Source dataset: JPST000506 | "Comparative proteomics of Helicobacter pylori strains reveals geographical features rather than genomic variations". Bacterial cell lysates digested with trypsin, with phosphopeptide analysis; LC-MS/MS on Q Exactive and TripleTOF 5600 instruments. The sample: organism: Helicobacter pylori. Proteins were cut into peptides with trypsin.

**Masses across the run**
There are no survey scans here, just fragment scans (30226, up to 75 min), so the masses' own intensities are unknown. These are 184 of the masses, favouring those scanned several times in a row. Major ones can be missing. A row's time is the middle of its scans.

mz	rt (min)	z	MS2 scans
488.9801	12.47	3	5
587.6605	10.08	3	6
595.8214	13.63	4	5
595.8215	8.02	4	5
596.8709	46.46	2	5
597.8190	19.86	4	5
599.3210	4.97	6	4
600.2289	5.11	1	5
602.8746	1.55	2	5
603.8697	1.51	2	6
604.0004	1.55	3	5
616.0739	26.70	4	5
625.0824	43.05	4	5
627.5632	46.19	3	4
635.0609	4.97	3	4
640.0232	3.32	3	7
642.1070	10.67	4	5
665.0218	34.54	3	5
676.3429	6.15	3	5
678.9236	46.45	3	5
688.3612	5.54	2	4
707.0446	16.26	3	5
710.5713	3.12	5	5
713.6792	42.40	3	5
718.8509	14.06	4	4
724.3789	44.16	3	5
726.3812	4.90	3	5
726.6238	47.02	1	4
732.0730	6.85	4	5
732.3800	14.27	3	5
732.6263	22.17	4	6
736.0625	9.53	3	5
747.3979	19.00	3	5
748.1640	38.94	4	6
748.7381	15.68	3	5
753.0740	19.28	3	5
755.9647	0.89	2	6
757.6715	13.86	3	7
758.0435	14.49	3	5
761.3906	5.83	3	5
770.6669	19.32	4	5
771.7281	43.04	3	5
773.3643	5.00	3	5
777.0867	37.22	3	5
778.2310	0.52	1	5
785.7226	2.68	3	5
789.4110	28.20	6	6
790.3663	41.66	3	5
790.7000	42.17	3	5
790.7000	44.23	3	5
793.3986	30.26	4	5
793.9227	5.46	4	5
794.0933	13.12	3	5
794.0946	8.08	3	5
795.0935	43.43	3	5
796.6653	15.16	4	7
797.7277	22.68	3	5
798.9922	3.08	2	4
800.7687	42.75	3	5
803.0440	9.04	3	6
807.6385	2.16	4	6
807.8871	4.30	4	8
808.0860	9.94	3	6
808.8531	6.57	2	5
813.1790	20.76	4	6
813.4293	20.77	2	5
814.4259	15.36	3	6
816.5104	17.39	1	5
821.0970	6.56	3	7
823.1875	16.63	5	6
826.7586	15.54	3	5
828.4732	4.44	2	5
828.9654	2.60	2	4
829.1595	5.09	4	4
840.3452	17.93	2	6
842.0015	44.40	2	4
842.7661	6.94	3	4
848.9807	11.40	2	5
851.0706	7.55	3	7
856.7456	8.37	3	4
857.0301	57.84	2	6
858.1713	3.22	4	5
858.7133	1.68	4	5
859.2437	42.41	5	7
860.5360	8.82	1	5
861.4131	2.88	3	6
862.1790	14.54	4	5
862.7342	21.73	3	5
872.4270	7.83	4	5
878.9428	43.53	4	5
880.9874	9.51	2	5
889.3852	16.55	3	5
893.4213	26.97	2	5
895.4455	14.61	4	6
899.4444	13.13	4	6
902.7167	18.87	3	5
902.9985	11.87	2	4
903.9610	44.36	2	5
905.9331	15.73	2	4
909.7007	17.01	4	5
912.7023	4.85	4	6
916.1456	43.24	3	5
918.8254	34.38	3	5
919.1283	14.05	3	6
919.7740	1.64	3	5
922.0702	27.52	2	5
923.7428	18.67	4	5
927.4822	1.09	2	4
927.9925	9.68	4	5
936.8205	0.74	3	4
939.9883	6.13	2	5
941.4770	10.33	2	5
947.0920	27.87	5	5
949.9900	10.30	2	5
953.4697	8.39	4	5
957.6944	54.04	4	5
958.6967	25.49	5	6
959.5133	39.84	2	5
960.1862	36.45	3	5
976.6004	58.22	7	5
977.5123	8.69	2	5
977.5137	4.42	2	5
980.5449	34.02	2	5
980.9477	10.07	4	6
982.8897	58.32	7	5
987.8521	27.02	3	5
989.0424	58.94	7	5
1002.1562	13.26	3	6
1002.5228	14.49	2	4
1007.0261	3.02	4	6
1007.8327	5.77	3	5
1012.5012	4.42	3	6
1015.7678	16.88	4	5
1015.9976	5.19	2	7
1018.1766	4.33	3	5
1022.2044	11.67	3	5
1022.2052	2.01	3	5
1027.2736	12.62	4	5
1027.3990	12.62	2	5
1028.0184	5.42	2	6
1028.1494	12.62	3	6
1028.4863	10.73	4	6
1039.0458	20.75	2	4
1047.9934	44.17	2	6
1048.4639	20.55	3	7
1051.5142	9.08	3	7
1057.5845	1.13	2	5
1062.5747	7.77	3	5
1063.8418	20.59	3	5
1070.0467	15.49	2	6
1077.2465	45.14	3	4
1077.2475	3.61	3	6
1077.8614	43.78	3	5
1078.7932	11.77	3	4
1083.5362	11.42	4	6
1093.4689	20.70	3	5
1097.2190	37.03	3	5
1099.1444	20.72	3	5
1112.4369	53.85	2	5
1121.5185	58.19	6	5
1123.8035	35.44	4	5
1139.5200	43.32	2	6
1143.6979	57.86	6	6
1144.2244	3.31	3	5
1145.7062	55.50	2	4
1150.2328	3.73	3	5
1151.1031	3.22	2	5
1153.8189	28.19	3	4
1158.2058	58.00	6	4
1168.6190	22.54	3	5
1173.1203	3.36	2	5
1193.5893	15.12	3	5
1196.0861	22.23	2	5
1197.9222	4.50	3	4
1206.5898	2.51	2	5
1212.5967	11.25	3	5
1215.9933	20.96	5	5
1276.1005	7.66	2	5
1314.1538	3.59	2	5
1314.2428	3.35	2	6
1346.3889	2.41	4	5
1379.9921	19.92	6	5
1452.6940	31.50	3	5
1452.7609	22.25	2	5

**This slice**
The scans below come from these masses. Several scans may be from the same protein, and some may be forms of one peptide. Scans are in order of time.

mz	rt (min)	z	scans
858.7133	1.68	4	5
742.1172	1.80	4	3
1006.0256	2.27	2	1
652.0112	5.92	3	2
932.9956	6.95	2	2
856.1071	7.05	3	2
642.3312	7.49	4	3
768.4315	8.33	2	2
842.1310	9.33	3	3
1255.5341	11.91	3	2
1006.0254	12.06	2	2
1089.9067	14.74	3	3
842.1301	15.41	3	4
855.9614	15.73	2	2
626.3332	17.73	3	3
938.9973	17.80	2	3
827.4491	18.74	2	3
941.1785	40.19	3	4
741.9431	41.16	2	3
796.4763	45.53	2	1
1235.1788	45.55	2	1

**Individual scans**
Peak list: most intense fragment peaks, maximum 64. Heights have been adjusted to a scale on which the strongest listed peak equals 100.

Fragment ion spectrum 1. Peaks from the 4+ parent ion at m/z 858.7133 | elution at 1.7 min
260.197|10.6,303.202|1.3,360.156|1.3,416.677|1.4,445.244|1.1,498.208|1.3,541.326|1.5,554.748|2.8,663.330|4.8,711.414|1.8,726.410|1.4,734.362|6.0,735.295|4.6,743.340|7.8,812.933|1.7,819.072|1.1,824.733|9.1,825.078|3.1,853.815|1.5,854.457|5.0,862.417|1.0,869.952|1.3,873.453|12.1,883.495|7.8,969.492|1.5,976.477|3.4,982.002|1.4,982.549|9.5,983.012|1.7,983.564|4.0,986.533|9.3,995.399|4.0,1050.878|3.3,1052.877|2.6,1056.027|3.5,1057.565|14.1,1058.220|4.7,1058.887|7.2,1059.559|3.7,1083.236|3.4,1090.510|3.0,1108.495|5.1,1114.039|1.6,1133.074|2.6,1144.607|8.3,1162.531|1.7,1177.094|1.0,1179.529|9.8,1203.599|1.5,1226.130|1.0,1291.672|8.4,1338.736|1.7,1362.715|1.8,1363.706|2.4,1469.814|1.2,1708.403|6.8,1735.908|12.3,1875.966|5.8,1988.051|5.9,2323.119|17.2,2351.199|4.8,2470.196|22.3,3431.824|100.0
Putative peptide: AIVSNRLEVVSSTLSHFFKLLNNQANSSDIK
Confidence: 99%
From: a variant or close relative of Methyl-accepting chemotaxis protein (F7218_01865, A0A7K1NZI7)
Marked peaks:
  260.197 y2
  663.330 y6
  734.362 y7
  862.417 y8
  976.477 y9
  1090.510 y10
  1203.599 y11
  869.952 y15(2+)
  1875.966 y16
  982.002 y17(2+)
  2351.199 y21
  1083.236 y29(3+)
  883.495 b8
  982.549 b9
  541.326 b10(2+)
  1469.814 b14
  1988.051 b18
  1058.220 b29(3+)
  1338.736 b13-18
  726.410 b14-18(2+)
  854.457 precursor-17(4+)
  1144.607 precursor(3+)
  3431.824 precursor

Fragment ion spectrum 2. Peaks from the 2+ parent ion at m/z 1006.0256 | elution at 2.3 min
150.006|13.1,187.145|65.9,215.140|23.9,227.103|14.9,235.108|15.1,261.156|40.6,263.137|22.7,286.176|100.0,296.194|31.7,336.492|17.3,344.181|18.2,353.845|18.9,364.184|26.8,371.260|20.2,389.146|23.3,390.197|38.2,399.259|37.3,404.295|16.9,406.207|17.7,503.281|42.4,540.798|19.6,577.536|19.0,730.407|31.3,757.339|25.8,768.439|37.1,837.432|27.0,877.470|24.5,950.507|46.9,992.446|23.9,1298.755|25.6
Putative peptide: YVTLQETLEGFGGILEGK(+57.02)
Confidence: 25%
Not ruled out: YVTLQETLEGFGGILE(+57.02)GK (5%); something else (70%)
From: ATP synthase subunit beta (atpD, P55988), if the peptide is right
Marked peaks, taking the likeliest candidate:
  261.156 y2
  390.197 y3
  503.281 y4
  730.407 y7
  877.470 y8
  263.137 b2
  364.184 b3
  344.181 int ETL

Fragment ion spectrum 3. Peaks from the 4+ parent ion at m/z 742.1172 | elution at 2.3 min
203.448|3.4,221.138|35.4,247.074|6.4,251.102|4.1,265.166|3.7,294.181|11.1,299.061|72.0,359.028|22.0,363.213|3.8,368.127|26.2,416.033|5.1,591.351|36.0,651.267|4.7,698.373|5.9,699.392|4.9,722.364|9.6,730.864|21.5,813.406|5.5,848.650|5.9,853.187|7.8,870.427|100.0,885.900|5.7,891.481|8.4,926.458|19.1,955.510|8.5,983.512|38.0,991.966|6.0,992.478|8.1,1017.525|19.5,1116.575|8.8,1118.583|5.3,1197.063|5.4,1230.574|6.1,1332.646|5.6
Putative peptide: ELRDALN(+0.98)GIMDYLQESVGTHMPSIFK
Confidence: 85%
Not ruled out: something else (15%)
From: Methyl-accepting chemotaxis protein (F7218_01865, A0A7K1NZI7)
Marked peaks:
  294.181 y2
  591.351 y5
  1017.525 y9
  1116.575 y10
  1332.646 y12
  730.864 y13(2+)
  926.458 y16(2+)
  991.966 y17(2+)
  698.373 b6
  813.406 b7
  870.427 b8
  983.512 b9
  722.364 y13-17(2+)
  955.510 a9
  247.074 int MD

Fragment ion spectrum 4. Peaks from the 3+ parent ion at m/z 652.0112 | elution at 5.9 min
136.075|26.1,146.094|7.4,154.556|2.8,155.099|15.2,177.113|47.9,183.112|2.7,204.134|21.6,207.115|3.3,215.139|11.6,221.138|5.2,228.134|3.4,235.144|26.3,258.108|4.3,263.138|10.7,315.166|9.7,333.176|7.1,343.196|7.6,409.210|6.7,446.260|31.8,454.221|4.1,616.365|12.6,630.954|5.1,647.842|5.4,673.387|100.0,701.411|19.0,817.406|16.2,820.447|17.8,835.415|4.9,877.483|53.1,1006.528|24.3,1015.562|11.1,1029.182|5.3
Putative peptide: YVTLQETLEGFGGILEGK
Confidence: 99%
From: ATP synthase subunit beta (atpD, P55988)
Marked peaks:
  204.134 y2
  333.176 y3
  446.260 y4
  616.365 y6
  673.387 y7
  820.447 y8
  877.483 y9
  1006.528 y10
  263.138 b2
  835.415 b7
  315.166 y3-18
  817.406 b7-18
  235.144 a2
  215.139 int TL
  228.134 int GGI
  258.108 int QE
  343.196 int TLQ
  136.075 imm Y

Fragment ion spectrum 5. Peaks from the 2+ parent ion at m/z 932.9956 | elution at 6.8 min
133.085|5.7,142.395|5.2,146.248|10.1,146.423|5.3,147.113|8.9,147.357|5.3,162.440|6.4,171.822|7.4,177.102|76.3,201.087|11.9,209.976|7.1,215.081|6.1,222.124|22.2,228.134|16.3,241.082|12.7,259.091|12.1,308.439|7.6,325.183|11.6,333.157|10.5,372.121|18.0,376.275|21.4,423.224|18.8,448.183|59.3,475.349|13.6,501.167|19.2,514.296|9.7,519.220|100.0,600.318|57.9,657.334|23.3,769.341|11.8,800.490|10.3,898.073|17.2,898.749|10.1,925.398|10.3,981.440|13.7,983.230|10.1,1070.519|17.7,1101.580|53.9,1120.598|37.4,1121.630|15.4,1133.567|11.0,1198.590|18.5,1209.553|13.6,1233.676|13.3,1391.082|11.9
Putative peptide: (+57.02)-FQDALINQIQTIFEK
Confidence: 75%
Not ruled out: something else (25%)
From: Neuraminyllactose-binding hemagglutinin (BB468_07300, A0AB36S200), if the peptide is right
Marked peaks:
  147.113 y1
  423.224 y3
  1120.598 y9
  1233.676 y10
  333.157 b2
  448.183 b3
  519.220 b4
  177.102 a1

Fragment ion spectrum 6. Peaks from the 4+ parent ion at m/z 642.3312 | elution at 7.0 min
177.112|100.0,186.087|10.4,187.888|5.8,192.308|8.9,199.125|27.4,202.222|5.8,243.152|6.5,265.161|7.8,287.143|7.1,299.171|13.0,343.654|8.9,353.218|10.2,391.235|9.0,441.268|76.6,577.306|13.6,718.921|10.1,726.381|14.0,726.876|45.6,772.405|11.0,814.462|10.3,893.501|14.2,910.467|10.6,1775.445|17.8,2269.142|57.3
Putative peptide: NALSDGANMLKPGELEHLVADMLK
Confidence: 60%
Not ruled out: something else (40%)
From: a variant or close relative of 2-dehydro-3-deoxyphosphooctonate aldolase (kdsA, P56060), if the peptide is right
Marked peaks:
  391.235 y3
  577.306 y5
  726.381 y13(2+)
  186.087 b2
  299.171 b3

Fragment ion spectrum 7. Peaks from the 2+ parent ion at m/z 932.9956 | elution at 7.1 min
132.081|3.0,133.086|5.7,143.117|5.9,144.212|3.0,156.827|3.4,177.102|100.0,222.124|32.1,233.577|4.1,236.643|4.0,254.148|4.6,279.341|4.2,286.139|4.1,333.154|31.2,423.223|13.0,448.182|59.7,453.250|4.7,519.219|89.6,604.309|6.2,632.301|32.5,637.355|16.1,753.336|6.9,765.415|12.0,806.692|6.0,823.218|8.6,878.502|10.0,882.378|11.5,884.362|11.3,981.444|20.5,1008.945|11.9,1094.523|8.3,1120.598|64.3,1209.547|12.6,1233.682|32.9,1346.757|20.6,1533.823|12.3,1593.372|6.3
Putative peptide: (+57.02)-FQDALINQIQTIFEK
Confidence: 75%
Not ruled out: something else (25%)
From: Neuraminyllactose-binding hemagglutinin (BB468_07300, A0AB36S200), if the peptide is right
Marked peaks:
  423.223 y3
  637.355 y5
  765.415 y6
  878.502 y7
  1120.598 y9
  1233.682 y10
  1346.757 y11
  333.154 b2
  448.182 b3
  519.219 b4
  632.301 b5
  177.102 a1
  604.309 a5

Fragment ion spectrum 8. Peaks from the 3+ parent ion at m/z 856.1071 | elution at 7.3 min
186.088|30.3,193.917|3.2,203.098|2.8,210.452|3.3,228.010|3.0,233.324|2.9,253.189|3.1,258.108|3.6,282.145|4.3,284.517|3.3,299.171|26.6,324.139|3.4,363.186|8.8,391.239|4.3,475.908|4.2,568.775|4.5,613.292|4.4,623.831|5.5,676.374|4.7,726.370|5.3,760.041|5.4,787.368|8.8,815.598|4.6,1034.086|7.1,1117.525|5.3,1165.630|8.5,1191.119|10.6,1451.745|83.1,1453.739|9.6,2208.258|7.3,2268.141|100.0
Putative peptide: NALSDGANMLKPGELEHLVADMLK
Confidence: 60%
Not ruled out: something else (40%)
From: a variant or close relative of 2-dehydro-3-deoxyphosphooctonate aldolase (kdsA, P56060), if the peptide is right
Marked peaks:
  391.239 y3
  676.374 y6
  1451.745 y13
  726.370 y13(2+)
  2268.141 y21
  1191.119 y22(2+)
  186.088 b2
  299.171 b3
  282.145 b3-17

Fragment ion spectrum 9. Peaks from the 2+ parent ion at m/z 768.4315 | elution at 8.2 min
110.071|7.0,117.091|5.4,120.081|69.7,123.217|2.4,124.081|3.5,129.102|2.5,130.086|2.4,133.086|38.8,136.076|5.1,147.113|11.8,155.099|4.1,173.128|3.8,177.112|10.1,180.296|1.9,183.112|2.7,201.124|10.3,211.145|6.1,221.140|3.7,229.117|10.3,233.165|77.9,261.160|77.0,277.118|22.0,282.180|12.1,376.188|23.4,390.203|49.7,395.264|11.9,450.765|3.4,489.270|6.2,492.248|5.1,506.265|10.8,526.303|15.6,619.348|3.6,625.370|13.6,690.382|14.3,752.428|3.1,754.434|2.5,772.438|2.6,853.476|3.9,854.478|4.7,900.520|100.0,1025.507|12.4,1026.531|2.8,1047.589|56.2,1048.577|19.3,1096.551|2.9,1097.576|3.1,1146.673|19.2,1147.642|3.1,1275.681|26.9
Putative peptide: LFEVFPLALMVEK
Confidence: 99%
From: Fructose-1,6-bisphosphatase class 1 (fbp, A0A0L0Q431)
Marked peaks:
  147.113 y1
  506.265 y4
  619.348 y5
  690.382 y6
  900.520 y8
  450.765 y8(2+)
  1047.589 y9
  261.160 b2
  390.203 b3
  489.270 b4
  129.102 y1-18
  130.086 y1-17
  233.165 a2
  201.124 int EV-28
  211.145 int PL
  229.117 int EV
  277.118 int FE
  282.180 int PLA
  376.188 int FEV
  395.264 int PLAL
  526.303 int PLALM
  625.370 int PLALMV
  120.081 imm F

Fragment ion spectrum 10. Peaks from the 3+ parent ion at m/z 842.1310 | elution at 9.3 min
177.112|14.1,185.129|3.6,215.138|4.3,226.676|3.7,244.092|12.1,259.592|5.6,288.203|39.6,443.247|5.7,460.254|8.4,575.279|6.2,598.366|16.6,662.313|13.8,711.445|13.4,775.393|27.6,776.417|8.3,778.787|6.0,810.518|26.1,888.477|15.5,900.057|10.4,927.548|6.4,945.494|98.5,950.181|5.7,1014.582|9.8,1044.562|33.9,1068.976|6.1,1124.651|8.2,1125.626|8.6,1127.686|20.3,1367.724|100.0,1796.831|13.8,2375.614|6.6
Putative peptide: RLGSAILVNEANELVGILSDGDVR(+14.02)
Confidence: 80%
Not ruled out: RLGSAILVNEANELVGILSDGD(+14.02)VR (5%); something else (15%)
From: KpsF/GutQ family sugar-phosphate isomerase (F7218_07120, A0A7K1P1P6)
Marked peaks, taking the likeliest candidate:
  288.203 y2
  460.254 y4
  575.279 y5
  662.313 y6
  775.393 y7
  888.477 y8
  945.494 y9
  1044.562 y10
  598.366 b6
  711.445 b7
  810.518 b8
  1124.651 b11
  1367.724 b13
  185.129 int AI
  244.092 int NE

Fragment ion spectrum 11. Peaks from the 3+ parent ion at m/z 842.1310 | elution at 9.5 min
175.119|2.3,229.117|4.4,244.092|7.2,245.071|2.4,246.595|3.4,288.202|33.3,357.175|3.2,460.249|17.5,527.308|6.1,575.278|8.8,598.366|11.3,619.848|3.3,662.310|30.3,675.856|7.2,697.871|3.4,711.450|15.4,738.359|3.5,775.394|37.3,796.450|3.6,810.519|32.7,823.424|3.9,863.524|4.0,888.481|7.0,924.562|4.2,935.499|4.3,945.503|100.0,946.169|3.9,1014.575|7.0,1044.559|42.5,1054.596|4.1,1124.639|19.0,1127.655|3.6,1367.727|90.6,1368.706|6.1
Putative peptide: RLGSAILVNEANELVGILSDGD(+14.02)VR
Confidence: 55%
Not ruled out: RLGSAILVNEANELVGILSDGDVR(+14.02) (30%); something else (15%)
From: KpsF/GutQ family sugar-phosphate isomerase (F7218_07120, A0A7K1P1P6)
Marked peaks, taking the likeliest candidate:
  175.119 y1
  460.249 y4
  575.278 y5
  662.310 y6
  775.394 y7
  888.481 y8
  945.503 y9
  1044.559 y10
  598.366 b6
  711.450 b7
  810.519 b8
  924.562 b9
  527.308 b10(2+)
  1124.639 b11
  619.848 b12(2+)
  1367.727 b13
  675.856 b13-17(2+)
  229.117 int D(+14.02)V
  244.092 int NE
  357.175 int NEL

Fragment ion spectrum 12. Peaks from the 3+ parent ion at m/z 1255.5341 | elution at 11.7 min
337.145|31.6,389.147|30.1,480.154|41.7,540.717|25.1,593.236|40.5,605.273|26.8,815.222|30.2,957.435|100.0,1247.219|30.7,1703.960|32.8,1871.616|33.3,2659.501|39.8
Putative peptide: DFGC(+57.02)IIDYSDLFDSLQEAHSDYTN(+0.98)GAFENYEK
Confidence: 60%
Not ruled out: something else (40%)
From: Type I restriction enzyme endonuclease subunit (F7218_02800, A0A7K1NZC9), if the peptide is right
Marked peaks:
  957.435 y8
  480.154 b4
  593.236 b5

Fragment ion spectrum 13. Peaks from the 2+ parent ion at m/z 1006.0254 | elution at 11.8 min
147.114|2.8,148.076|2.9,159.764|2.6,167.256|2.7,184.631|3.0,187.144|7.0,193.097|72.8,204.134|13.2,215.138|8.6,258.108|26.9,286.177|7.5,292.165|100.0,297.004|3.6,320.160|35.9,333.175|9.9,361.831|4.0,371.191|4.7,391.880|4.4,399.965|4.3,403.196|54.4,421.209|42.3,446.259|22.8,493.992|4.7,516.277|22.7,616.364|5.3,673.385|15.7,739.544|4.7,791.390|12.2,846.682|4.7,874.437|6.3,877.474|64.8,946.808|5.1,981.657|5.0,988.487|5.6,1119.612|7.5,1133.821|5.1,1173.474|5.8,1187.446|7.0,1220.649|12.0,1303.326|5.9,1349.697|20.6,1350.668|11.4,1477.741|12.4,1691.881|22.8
Relative to scan 4, the neutral mass is about 57.02 Da heavier. Shared peaks include that scan's y2, y3, y4, y6, y7 and y9. Shifted by that mass: that scan's b2 to 320.160.
Putative peptide: (+57.02)-YVTLQETLEGFGGILEGK
Confidence: 75%
Not ruled out: something else (25%)
From: ATP synthase subunit beta (atpD, P55988), if the peptide is right
Marked peaks:
  147.114 y1
  204.134 y2
  333.175 y3
  446.259 y4
  616.364 y6
  673.385 y7
  877.474 y9
  1119.612 y11
  1220.649 y12
  1349.697 y13
  1477.741 y14
  1691.881 y16
  320.160 b2
  421.209 b3
  791.390 b6
  403.196 b3-18
  516.277 b4-18
  874.437 b7-18
  988.487 b8-17
  193.097 a1
  292.165 a2
  187.144 int TL-28
  215.138 int TL
  258.108 int QE
  371.191 int LQE

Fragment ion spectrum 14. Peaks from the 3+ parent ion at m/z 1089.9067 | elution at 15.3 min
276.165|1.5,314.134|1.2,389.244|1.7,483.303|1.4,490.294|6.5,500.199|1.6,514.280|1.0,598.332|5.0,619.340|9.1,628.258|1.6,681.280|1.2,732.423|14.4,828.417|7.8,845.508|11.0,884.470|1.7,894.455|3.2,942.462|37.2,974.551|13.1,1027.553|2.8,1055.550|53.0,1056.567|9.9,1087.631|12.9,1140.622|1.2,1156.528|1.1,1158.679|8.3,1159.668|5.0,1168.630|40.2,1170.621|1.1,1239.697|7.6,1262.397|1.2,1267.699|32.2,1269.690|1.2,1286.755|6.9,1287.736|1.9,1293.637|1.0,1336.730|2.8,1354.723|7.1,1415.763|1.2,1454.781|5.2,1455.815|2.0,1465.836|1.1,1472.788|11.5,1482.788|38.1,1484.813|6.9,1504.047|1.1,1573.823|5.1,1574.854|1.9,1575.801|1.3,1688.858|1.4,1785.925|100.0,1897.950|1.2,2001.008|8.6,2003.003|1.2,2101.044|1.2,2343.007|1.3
Putative peptide: (+57.02)-RLGVDTENLLVSQPDTGEQALEILETITR
Confidence: 70%
Not ruled out: something else (30%)
From: Protein RecA (recA, P42445), if the peptide is right
Marked peaks:
  276.165 y2
  389.244 y3
  490.294 y4
  619.340 y5
  732.423 y6
  845.508 y7
  974.551 y8
  1087.631 y9
  1158.679 y10
  1415.763 y12
  1472.788 y13
  1573.823 y14
  1688.858 y15
  1785.925 y16
  2001.008 y18
  483.303 b4
  598.332 b5
  828.417 b7
  942.462 b8
  1055.550 b9
  1168.630 b10
  1267.699 b11
  1354.723 b12
  1482.788 b13
  1269.690 y11-17
  1454.781 y13-18
  884.470 y16-18(2+)
  1336.730 b12-18
  1027.553 a9
  1239.697 a11
  314.134 int PDT
  500.199 int PDTGE
  628.258 int PDTGEQ

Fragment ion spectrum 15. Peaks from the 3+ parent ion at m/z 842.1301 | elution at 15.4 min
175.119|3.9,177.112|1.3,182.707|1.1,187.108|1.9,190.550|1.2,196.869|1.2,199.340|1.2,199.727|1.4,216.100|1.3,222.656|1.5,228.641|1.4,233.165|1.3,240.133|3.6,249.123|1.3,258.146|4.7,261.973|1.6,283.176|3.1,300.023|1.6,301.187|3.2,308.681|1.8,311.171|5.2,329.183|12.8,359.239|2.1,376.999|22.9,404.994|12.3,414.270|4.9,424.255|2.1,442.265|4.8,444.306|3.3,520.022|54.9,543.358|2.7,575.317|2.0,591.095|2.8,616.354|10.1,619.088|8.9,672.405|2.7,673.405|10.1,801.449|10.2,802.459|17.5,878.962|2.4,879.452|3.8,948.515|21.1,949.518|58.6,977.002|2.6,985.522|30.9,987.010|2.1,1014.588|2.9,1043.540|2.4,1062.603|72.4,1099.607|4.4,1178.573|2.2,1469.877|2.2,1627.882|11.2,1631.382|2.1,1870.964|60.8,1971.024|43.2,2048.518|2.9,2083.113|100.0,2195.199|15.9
Putative peptide: LGSAILVNEANELVGILSDGDVR(+14.02)R
Confidence: 35%
Not ruled out: something else (65%)
From: KpsF/GutQ family sugar-phosphate isomerase (F7218_07120, A0A7K1P1P6), if the peptide is right
Marked peaks:
  175.119 y1
  444.306 y3
  222.656 y3(2+)
  616.354 y5
  308.681 y5(2+)
  1627.882 y15
  878.962 y16(2+)
  1870.964 y17
  985.522 y18(2+)
  2083.113 y19
  258.146 b3
  329.183 b4
  442.265 b5
  977.002 y18-17(2+)
  240.133 b3-18
  311.171 b4-18
  424.255 b5-18
  301.187 a4
  414.270 a5
  216.100 int GSA

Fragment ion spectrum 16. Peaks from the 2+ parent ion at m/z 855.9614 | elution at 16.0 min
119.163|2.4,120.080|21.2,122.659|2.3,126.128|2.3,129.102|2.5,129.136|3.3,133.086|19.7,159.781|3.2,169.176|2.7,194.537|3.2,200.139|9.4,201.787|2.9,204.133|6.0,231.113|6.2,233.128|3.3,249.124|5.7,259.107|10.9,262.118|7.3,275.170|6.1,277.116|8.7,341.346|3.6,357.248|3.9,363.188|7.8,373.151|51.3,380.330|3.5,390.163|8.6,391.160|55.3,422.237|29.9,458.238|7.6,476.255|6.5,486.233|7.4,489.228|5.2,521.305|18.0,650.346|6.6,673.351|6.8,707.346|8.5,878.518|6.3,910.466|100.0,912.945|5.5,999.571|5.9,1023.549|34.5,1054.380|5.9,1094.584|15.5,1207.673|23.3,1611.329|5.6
Putative peptide: not identified

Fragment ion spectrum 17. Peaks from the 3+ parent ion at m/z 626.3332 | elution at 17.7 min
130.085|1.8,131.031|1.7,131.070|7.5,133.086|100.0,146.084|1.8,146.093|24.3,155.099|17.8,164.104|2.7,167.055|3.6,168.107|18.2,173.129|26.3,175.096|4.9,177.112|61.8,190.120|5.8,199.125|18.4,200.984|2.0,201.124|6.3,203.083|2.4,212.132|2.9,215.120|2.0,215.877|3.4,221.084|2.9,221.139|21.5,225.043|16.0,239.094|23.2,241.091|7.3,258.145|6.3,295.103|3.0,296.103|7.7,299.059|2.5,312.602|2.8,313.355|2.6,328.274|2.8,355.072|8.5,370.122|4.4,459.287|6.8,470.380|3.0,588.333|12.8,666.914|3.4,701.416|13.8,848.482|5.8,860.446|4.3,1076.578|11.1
Putative peptide: SIGEVMAIGGNFLEALQK
Confidence: 90%
From: Carbamoyl phosphate synthase large chain (carB, A0A7K1P1C1)
Marked peaks:
  459.287 y4
  588.333 y5
  701.416 y6
  848.482 y7
  1076.578 y10
  201.124 b2
  258.145 b3
  130.085 y1-17
  173.129 a2

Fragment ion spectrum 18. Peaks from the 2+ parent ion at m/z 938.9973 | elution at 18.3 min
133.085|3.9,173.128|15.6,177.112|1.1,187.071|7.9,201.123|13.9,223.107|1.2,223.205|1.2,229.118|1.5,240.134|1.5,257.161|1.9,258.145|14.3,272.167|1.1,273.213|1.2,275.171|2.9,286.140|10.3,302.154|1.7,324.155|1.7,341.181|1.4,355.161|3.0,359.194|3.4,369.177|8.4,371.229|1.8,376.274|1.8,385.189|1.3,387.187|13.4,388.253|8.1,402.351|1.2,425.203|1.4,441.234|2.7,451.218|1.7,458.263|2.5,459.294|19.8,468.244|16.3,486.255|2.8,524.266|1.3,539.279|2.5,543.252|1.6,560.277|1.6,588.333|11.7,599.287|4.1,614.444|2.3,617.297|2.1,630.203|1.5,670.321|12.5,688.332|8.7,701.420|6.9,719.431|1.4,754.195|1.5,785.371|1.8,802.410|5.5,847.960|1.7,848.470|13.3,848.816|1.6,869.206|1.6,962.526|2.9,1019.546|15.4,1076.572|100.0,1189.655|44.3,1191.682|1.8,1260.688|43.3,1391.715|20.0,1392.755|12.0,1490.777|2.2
The same neutral mass as scan 17, at another charge. The peaks in common include that scan's b2, b3, y4, y5, y6 and y10.
Putative peptide: SIGEVMAIGGNFLEALQK
Confidence: 99%
From: Carbamoyl phosphate synthase large chain (carB, A0A7K1P1C1)
Marked peaks:
  275.171 y2
  388.253 y3
  459.294 y4
  588.333 y5
  701.420 y6
  962.526 y8
  1019.546 y9
  1076.572 y10
  1189.655 y11
  1260.688 y12
  1391.715 y13
  201.123 b2
  258.145 b3
  387.187 b4
  486.255 b5
  617.297 b6
  688.332 b7
  257.161 y2-18
  371.229 y3-17
  240.134 b3-18
  369.177 b4-18
  468.244 b5-18
  599.287 b6-18
  670.321 b7-18
  173.128 a2
  359.194 a4
  458.263 a5
  187.071 int GE
  229.118 int EV
  286.140 int GEV
  302.154 int VMA

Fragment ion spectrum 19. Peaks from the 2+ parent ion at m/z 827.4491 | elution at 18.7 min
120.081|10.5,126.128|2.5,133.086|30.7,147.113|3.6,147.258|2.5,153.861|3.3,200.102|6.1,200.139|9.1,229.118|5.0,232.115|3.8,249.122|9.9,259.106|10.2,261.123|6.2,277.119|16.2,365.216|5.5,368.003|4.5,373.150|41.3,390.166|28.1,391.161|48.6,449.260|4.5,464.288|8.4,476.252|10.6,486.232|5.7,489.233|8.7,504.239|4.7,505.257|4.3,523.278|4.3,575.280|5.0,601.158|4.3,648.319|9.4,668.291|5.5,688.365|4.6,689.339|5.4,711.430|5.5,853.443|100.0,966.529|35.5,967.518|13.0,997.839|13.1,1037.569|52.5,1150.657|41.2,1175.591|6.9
Putative peptide: EFNILALPYEVFAK
Confidence: 99%
From: DUF1882 domain-containing protein (DB721_00815, A0A1A9H603)
Marked peaks:
  147.113 y1
  365.216 y3
  464.288 y4
  853.443 y7
  966.529 y8
  1037.569 y9
  1150.657 y10
  277.119 b2
  391.161 b3
  504.239 b4
  688.365 b6
  200.139 y2-18
  259.106 b2-18
  373.150 b3-18
  486.232 b4-18
  249.122 a2
  476.252 a4
  229.118 int EV
  261.123 int PY
  390.166 int PYE
  489.233 int PYEV
  120.081 imm F

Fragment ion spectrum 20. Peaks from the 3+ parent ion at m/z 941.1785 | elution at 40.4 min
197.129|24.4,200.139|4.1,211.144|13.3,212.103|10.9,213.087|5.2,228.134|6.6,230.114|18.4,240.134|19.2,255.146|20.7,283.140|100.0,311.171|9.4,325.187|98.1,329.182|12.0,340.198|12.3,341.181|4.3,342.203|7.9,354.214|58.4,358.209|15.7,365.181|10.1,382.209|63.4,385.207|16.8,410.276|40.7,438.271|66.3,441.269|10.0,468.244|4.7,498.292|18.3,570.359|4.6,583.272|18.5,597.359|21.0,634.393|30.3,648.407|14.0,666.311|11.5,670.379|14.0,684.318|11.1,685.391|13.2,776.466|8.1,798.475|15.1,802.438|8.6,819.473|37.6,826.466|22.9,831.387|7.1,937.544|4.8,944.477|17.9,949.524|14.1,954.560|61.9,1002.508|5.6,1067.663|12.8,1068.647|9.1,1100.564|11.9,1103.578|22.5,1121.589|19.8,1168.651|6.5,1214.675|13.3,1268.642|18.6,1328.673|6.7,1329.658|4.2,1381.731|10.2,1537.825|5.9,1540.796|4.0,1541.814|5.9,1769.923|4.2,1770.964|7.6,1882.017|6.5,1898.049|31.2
Putative peptide: no peptide assigned

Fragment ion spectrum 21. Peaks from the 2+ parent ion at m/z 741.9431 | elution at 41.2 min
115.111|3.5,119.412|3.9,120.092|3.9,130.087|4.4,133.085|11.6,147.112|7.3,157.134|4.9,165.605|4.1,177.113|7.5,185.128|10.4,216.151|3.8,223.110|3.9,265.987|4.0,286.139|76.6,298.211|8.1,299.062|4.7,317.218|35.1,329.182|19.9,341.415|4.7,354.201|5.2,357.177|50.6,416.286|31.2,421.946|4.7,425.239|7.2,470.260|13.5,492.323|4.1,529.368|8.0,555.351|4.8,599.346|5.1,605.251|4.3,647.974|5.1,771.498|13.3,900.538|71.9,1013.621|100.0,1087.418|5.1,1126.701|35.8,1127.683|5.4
Putative peptide: GDLALLEE(+14.02)IVVGLK
Confidence: 60%
Not ruled out: something else (40%)
From: ATP F0F1 synthase subunit delta (HK440_06300, A0AAE7DVF9), if the peptide is right
Marked peaks:
  147.112 y1
  317.218 y3
  416.286 y4
  771.498 y7
  900.538 y8
  1013.621 y9
  1126.701 y10
  286.139 b3
  357.177 b4
  470.260 b5
  130.087 y1-17
  329.182 a4
  157.134 int LA-28
  185.128 int LA
  298.211 int LAL

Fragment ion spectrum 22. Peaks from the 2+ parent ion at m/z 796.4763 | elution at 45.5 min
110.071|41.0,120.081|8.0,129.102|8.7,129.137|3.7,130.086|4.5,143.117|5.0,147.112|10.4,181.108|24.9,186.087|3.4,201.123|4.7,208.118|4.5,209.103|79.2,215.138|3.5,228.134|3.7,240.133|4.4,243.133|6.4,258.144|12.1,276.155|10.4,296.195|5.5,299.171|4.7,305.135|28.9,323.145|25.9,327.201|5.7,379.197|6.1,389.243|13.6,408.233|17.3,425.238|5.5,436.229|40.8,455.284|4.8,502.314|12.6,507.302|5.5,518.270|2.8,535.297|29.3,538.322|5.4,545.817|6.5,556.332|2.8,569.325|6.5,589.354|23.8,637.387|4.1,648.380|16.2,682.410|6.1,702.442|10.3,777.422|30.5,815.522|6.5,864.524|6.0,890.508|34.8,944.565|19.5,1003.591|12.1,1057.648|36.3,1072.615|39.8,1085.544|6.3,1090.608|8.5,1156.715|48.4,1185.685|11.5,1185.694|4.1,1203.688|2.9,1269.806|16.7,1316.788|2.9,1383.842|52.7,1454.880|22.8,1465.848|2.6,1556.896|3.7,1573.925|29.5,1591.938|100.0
Putative peptide: HANIVIEIISLLEK
Confidence: 99%
From: a variant or close relative of Fructose-1,6-bisphosphatase class 1 (fbp, A0A0L0Q431)
Marked peaks:
  147.112 y1
  276.155 y2
  389.243 y3
  589.354 y5
  702.442 y6
  815.522 y7
  944.565 y8
  1057.648 y9
  1156.715 y10
  1269.806 y11
  1383.842 y12
  1454.880 y13
  209.103 b2
  323.145 b3
  436.229 b4
  535.297 b5
  648.380 b6
  777.422 b7
  890.508 b8
  1003.591 b9
  545.817 b10(2+)
  1316.788 b12
  129.102 y1-18
  130.086 y1-17
  258.144 y2-18
  305.135 b3-18
  518.270 b5-17
  1072.615 b10-18
  1185.694 b11-18
  181.108 a2
  408.233 a4
  507.302 a5
  1591.938 precursor
  186.087 int AN
  201.123 int IS
  215.138 int IE-28
  228.134 int NI
  243.133 int IE
  299.171 int ANI
  327.201 int NIV
  455.284 int IVIE
  110.071 imm H

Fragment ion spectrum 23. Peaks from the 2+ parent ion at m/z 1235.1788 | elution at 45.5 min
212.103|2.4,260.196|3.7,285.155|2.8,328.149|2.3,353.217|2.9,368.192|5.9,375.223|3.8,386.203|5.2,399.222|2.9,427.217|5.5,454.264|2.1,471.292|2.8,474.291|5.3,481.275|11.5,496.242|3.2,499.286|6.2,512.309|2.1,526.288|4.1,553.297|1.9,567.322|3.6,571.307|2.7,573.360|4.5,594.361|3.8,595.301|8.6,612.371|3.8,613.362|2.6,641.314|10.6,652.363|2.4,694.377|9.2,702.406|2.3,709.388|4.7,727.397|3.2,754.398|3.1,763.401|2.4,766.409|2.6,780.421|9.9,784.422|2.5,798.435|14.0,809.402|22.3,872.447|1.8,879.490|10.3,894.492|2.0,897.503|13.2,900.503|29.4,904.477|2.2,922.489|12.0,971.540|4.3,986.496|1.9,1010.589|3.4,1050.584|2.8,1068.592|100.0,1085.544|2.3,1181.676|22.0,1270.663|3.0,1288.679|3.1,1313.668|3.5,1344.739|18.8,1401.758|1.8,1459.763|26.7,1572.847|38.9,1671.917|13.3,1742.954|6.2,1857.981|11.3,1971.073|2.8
Putative peptide: GVQTLLDAVIDYLPAPTEVVDIK
Confidence: 99%
From: Elongation factor G (fusA, P56002)
Marked peaks:
  260.196 y2
  375.223 y3
  474.291 y4
  573.360 y5
  702.406 y6
  900.503 y8
  971.540 y9
  1068.592 y10
  1181.676 y11
  1344.739 y12
  1459.763 y13
  1572.847 y14
  1671.917 y15
  1742.954 y16
  1857.981 y17
  1971.073 y18
  285.155 b3
  386.203 b4
  499.286 b5
  612.371 b6
  727.397 b7
  798.435 b8
  897.503 b9
  1010.589 b10
  1288.679 b12
  1401.758 b13
  1050.584 y10-18
  368.192 b4-18
  481.275 b5-18
  594.361 b6-18
  709.388 b7-18
  780.421 b8-18
  879.490 b9-18
  1270.663 b12-18
  471.292 a5
  328.149 int PTE
  399.222 int LDAV
  427.217 int PTEV
  496.242 int PAPTE
  526.288 int PTEVV
  641.314 int PTEVVD

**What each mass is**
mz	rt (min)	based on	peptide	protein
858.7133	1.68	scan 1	AIVSNRLEVVSSTLSHFFKLLNNQANSSDIK	a variant or close relative of Methyl-accepting chemotaxis protein (A0A7K1NZI7)
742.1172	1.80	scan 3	ELRDALN(+0.98)GIMDYLQESVGTHMPSIFK	Methyl-accepting chemotaxis protein (A0A7K1NZI7)
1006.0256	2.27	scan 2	YVTLQETLEGFGGILEGK(+57.02) (only a guess)	atpD, if the peptide is right
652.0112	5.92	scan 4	YVTLQETLEGFGGILEGK	atpD
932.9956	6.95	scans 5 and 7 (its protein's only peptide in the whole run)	(+57.02)-FQDALINQIQTIFEK (uncertain)	Neuraminyllactose-binding hemagglutinin (A0AB36S200), if the peptide is right (rests on one peptide)
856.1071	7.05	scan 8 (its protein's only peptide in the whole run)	NALSDGANMLKPGELEHLVADMLK (uncertain)	a variant or close relative of kdsA, if the peptide is right (rests on one peptide)
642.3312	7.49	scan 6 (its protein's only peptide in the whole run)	NALSDGANMLKPGELEHLVADMLK (uncertain)	a variant or close relative of kdsA, if the peptide is right (rests on one peptide)
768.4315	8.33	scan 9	LFEVFPLALMVEK	fbp
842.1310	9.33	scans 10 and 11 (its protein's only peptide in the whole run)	RLGSAILVNEANELVGILSDGDVR(+14.02) (site uncertain)	KpsF/GutQ family sugar-phosphate isomerase (A0A7K1P1P6) (rests on one peptide)
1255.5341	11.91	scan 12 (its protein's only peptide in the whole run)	DFGC(+57.02)IIDYSDLFDSLQEAHSDYTN(+0.98)GAFENYEK (uncertain)	Type I restriction enzyme endonuclease subunit (A0A7K1NZC9), if the peptide is right (rests on one peptide)
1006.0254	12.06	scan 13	(+57.02)-YVTLQETLEGFGGILEGK (uncertain)	atpD, if the peptide is right
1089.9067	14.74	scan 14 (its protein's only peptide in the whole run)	(+57.02)-RLGVDTENLLVSQPDTGEQALEILETITR (uncertain)	recA, if the peptide is right (rests on one peptide)
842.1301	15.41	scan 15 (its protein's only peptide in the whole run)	LGSAILVNEANELVGILSDGDVR(+14.02)R (only a guess)	KpsF/GutQ family sugar-phosphate isomerase (A0A7K1P1P6), if the peptide is right (rests on one peptide)
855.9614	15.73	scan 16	unassigned	-
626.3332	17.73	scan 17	SIGEVMAIGGNFLEALQK	carB
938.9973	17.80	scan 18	SIGEVMAIGGNFLEALQK	carB
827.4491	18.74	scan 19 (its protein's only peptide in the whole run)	EFNILALPYEVFAK	DUF1882 domain-containing protein (A0A1A9H603) (rests on one peptide)
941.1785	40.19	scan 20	unassigned	-
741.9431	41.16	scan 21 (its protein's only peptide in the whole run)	GDLALLEE(+14.02)IVVGLK (uncertain)	ATP F0F1 synthase subunit delta (A0AAE7DVF9), if the peptide is right (rests on one peptide)
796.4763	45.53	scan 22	HANIVIEIISLLEK	a variant or close relative of fbp
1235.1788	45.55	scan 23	GVQTLLDAVIDYLPAPTEVVDIK	fusA

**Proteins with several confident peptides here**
- Scans 1 and 3: 2 peptides of Methyl-accepting chemotaxis protein (F7218_01865, A0A7K1NZI7) or of its close relatives.
- Scans 9 and 22: 2 peptides of Fructose-1,6-bisphosphatase class 1 (fbp, A0A0L0Q431) or of its close relatives.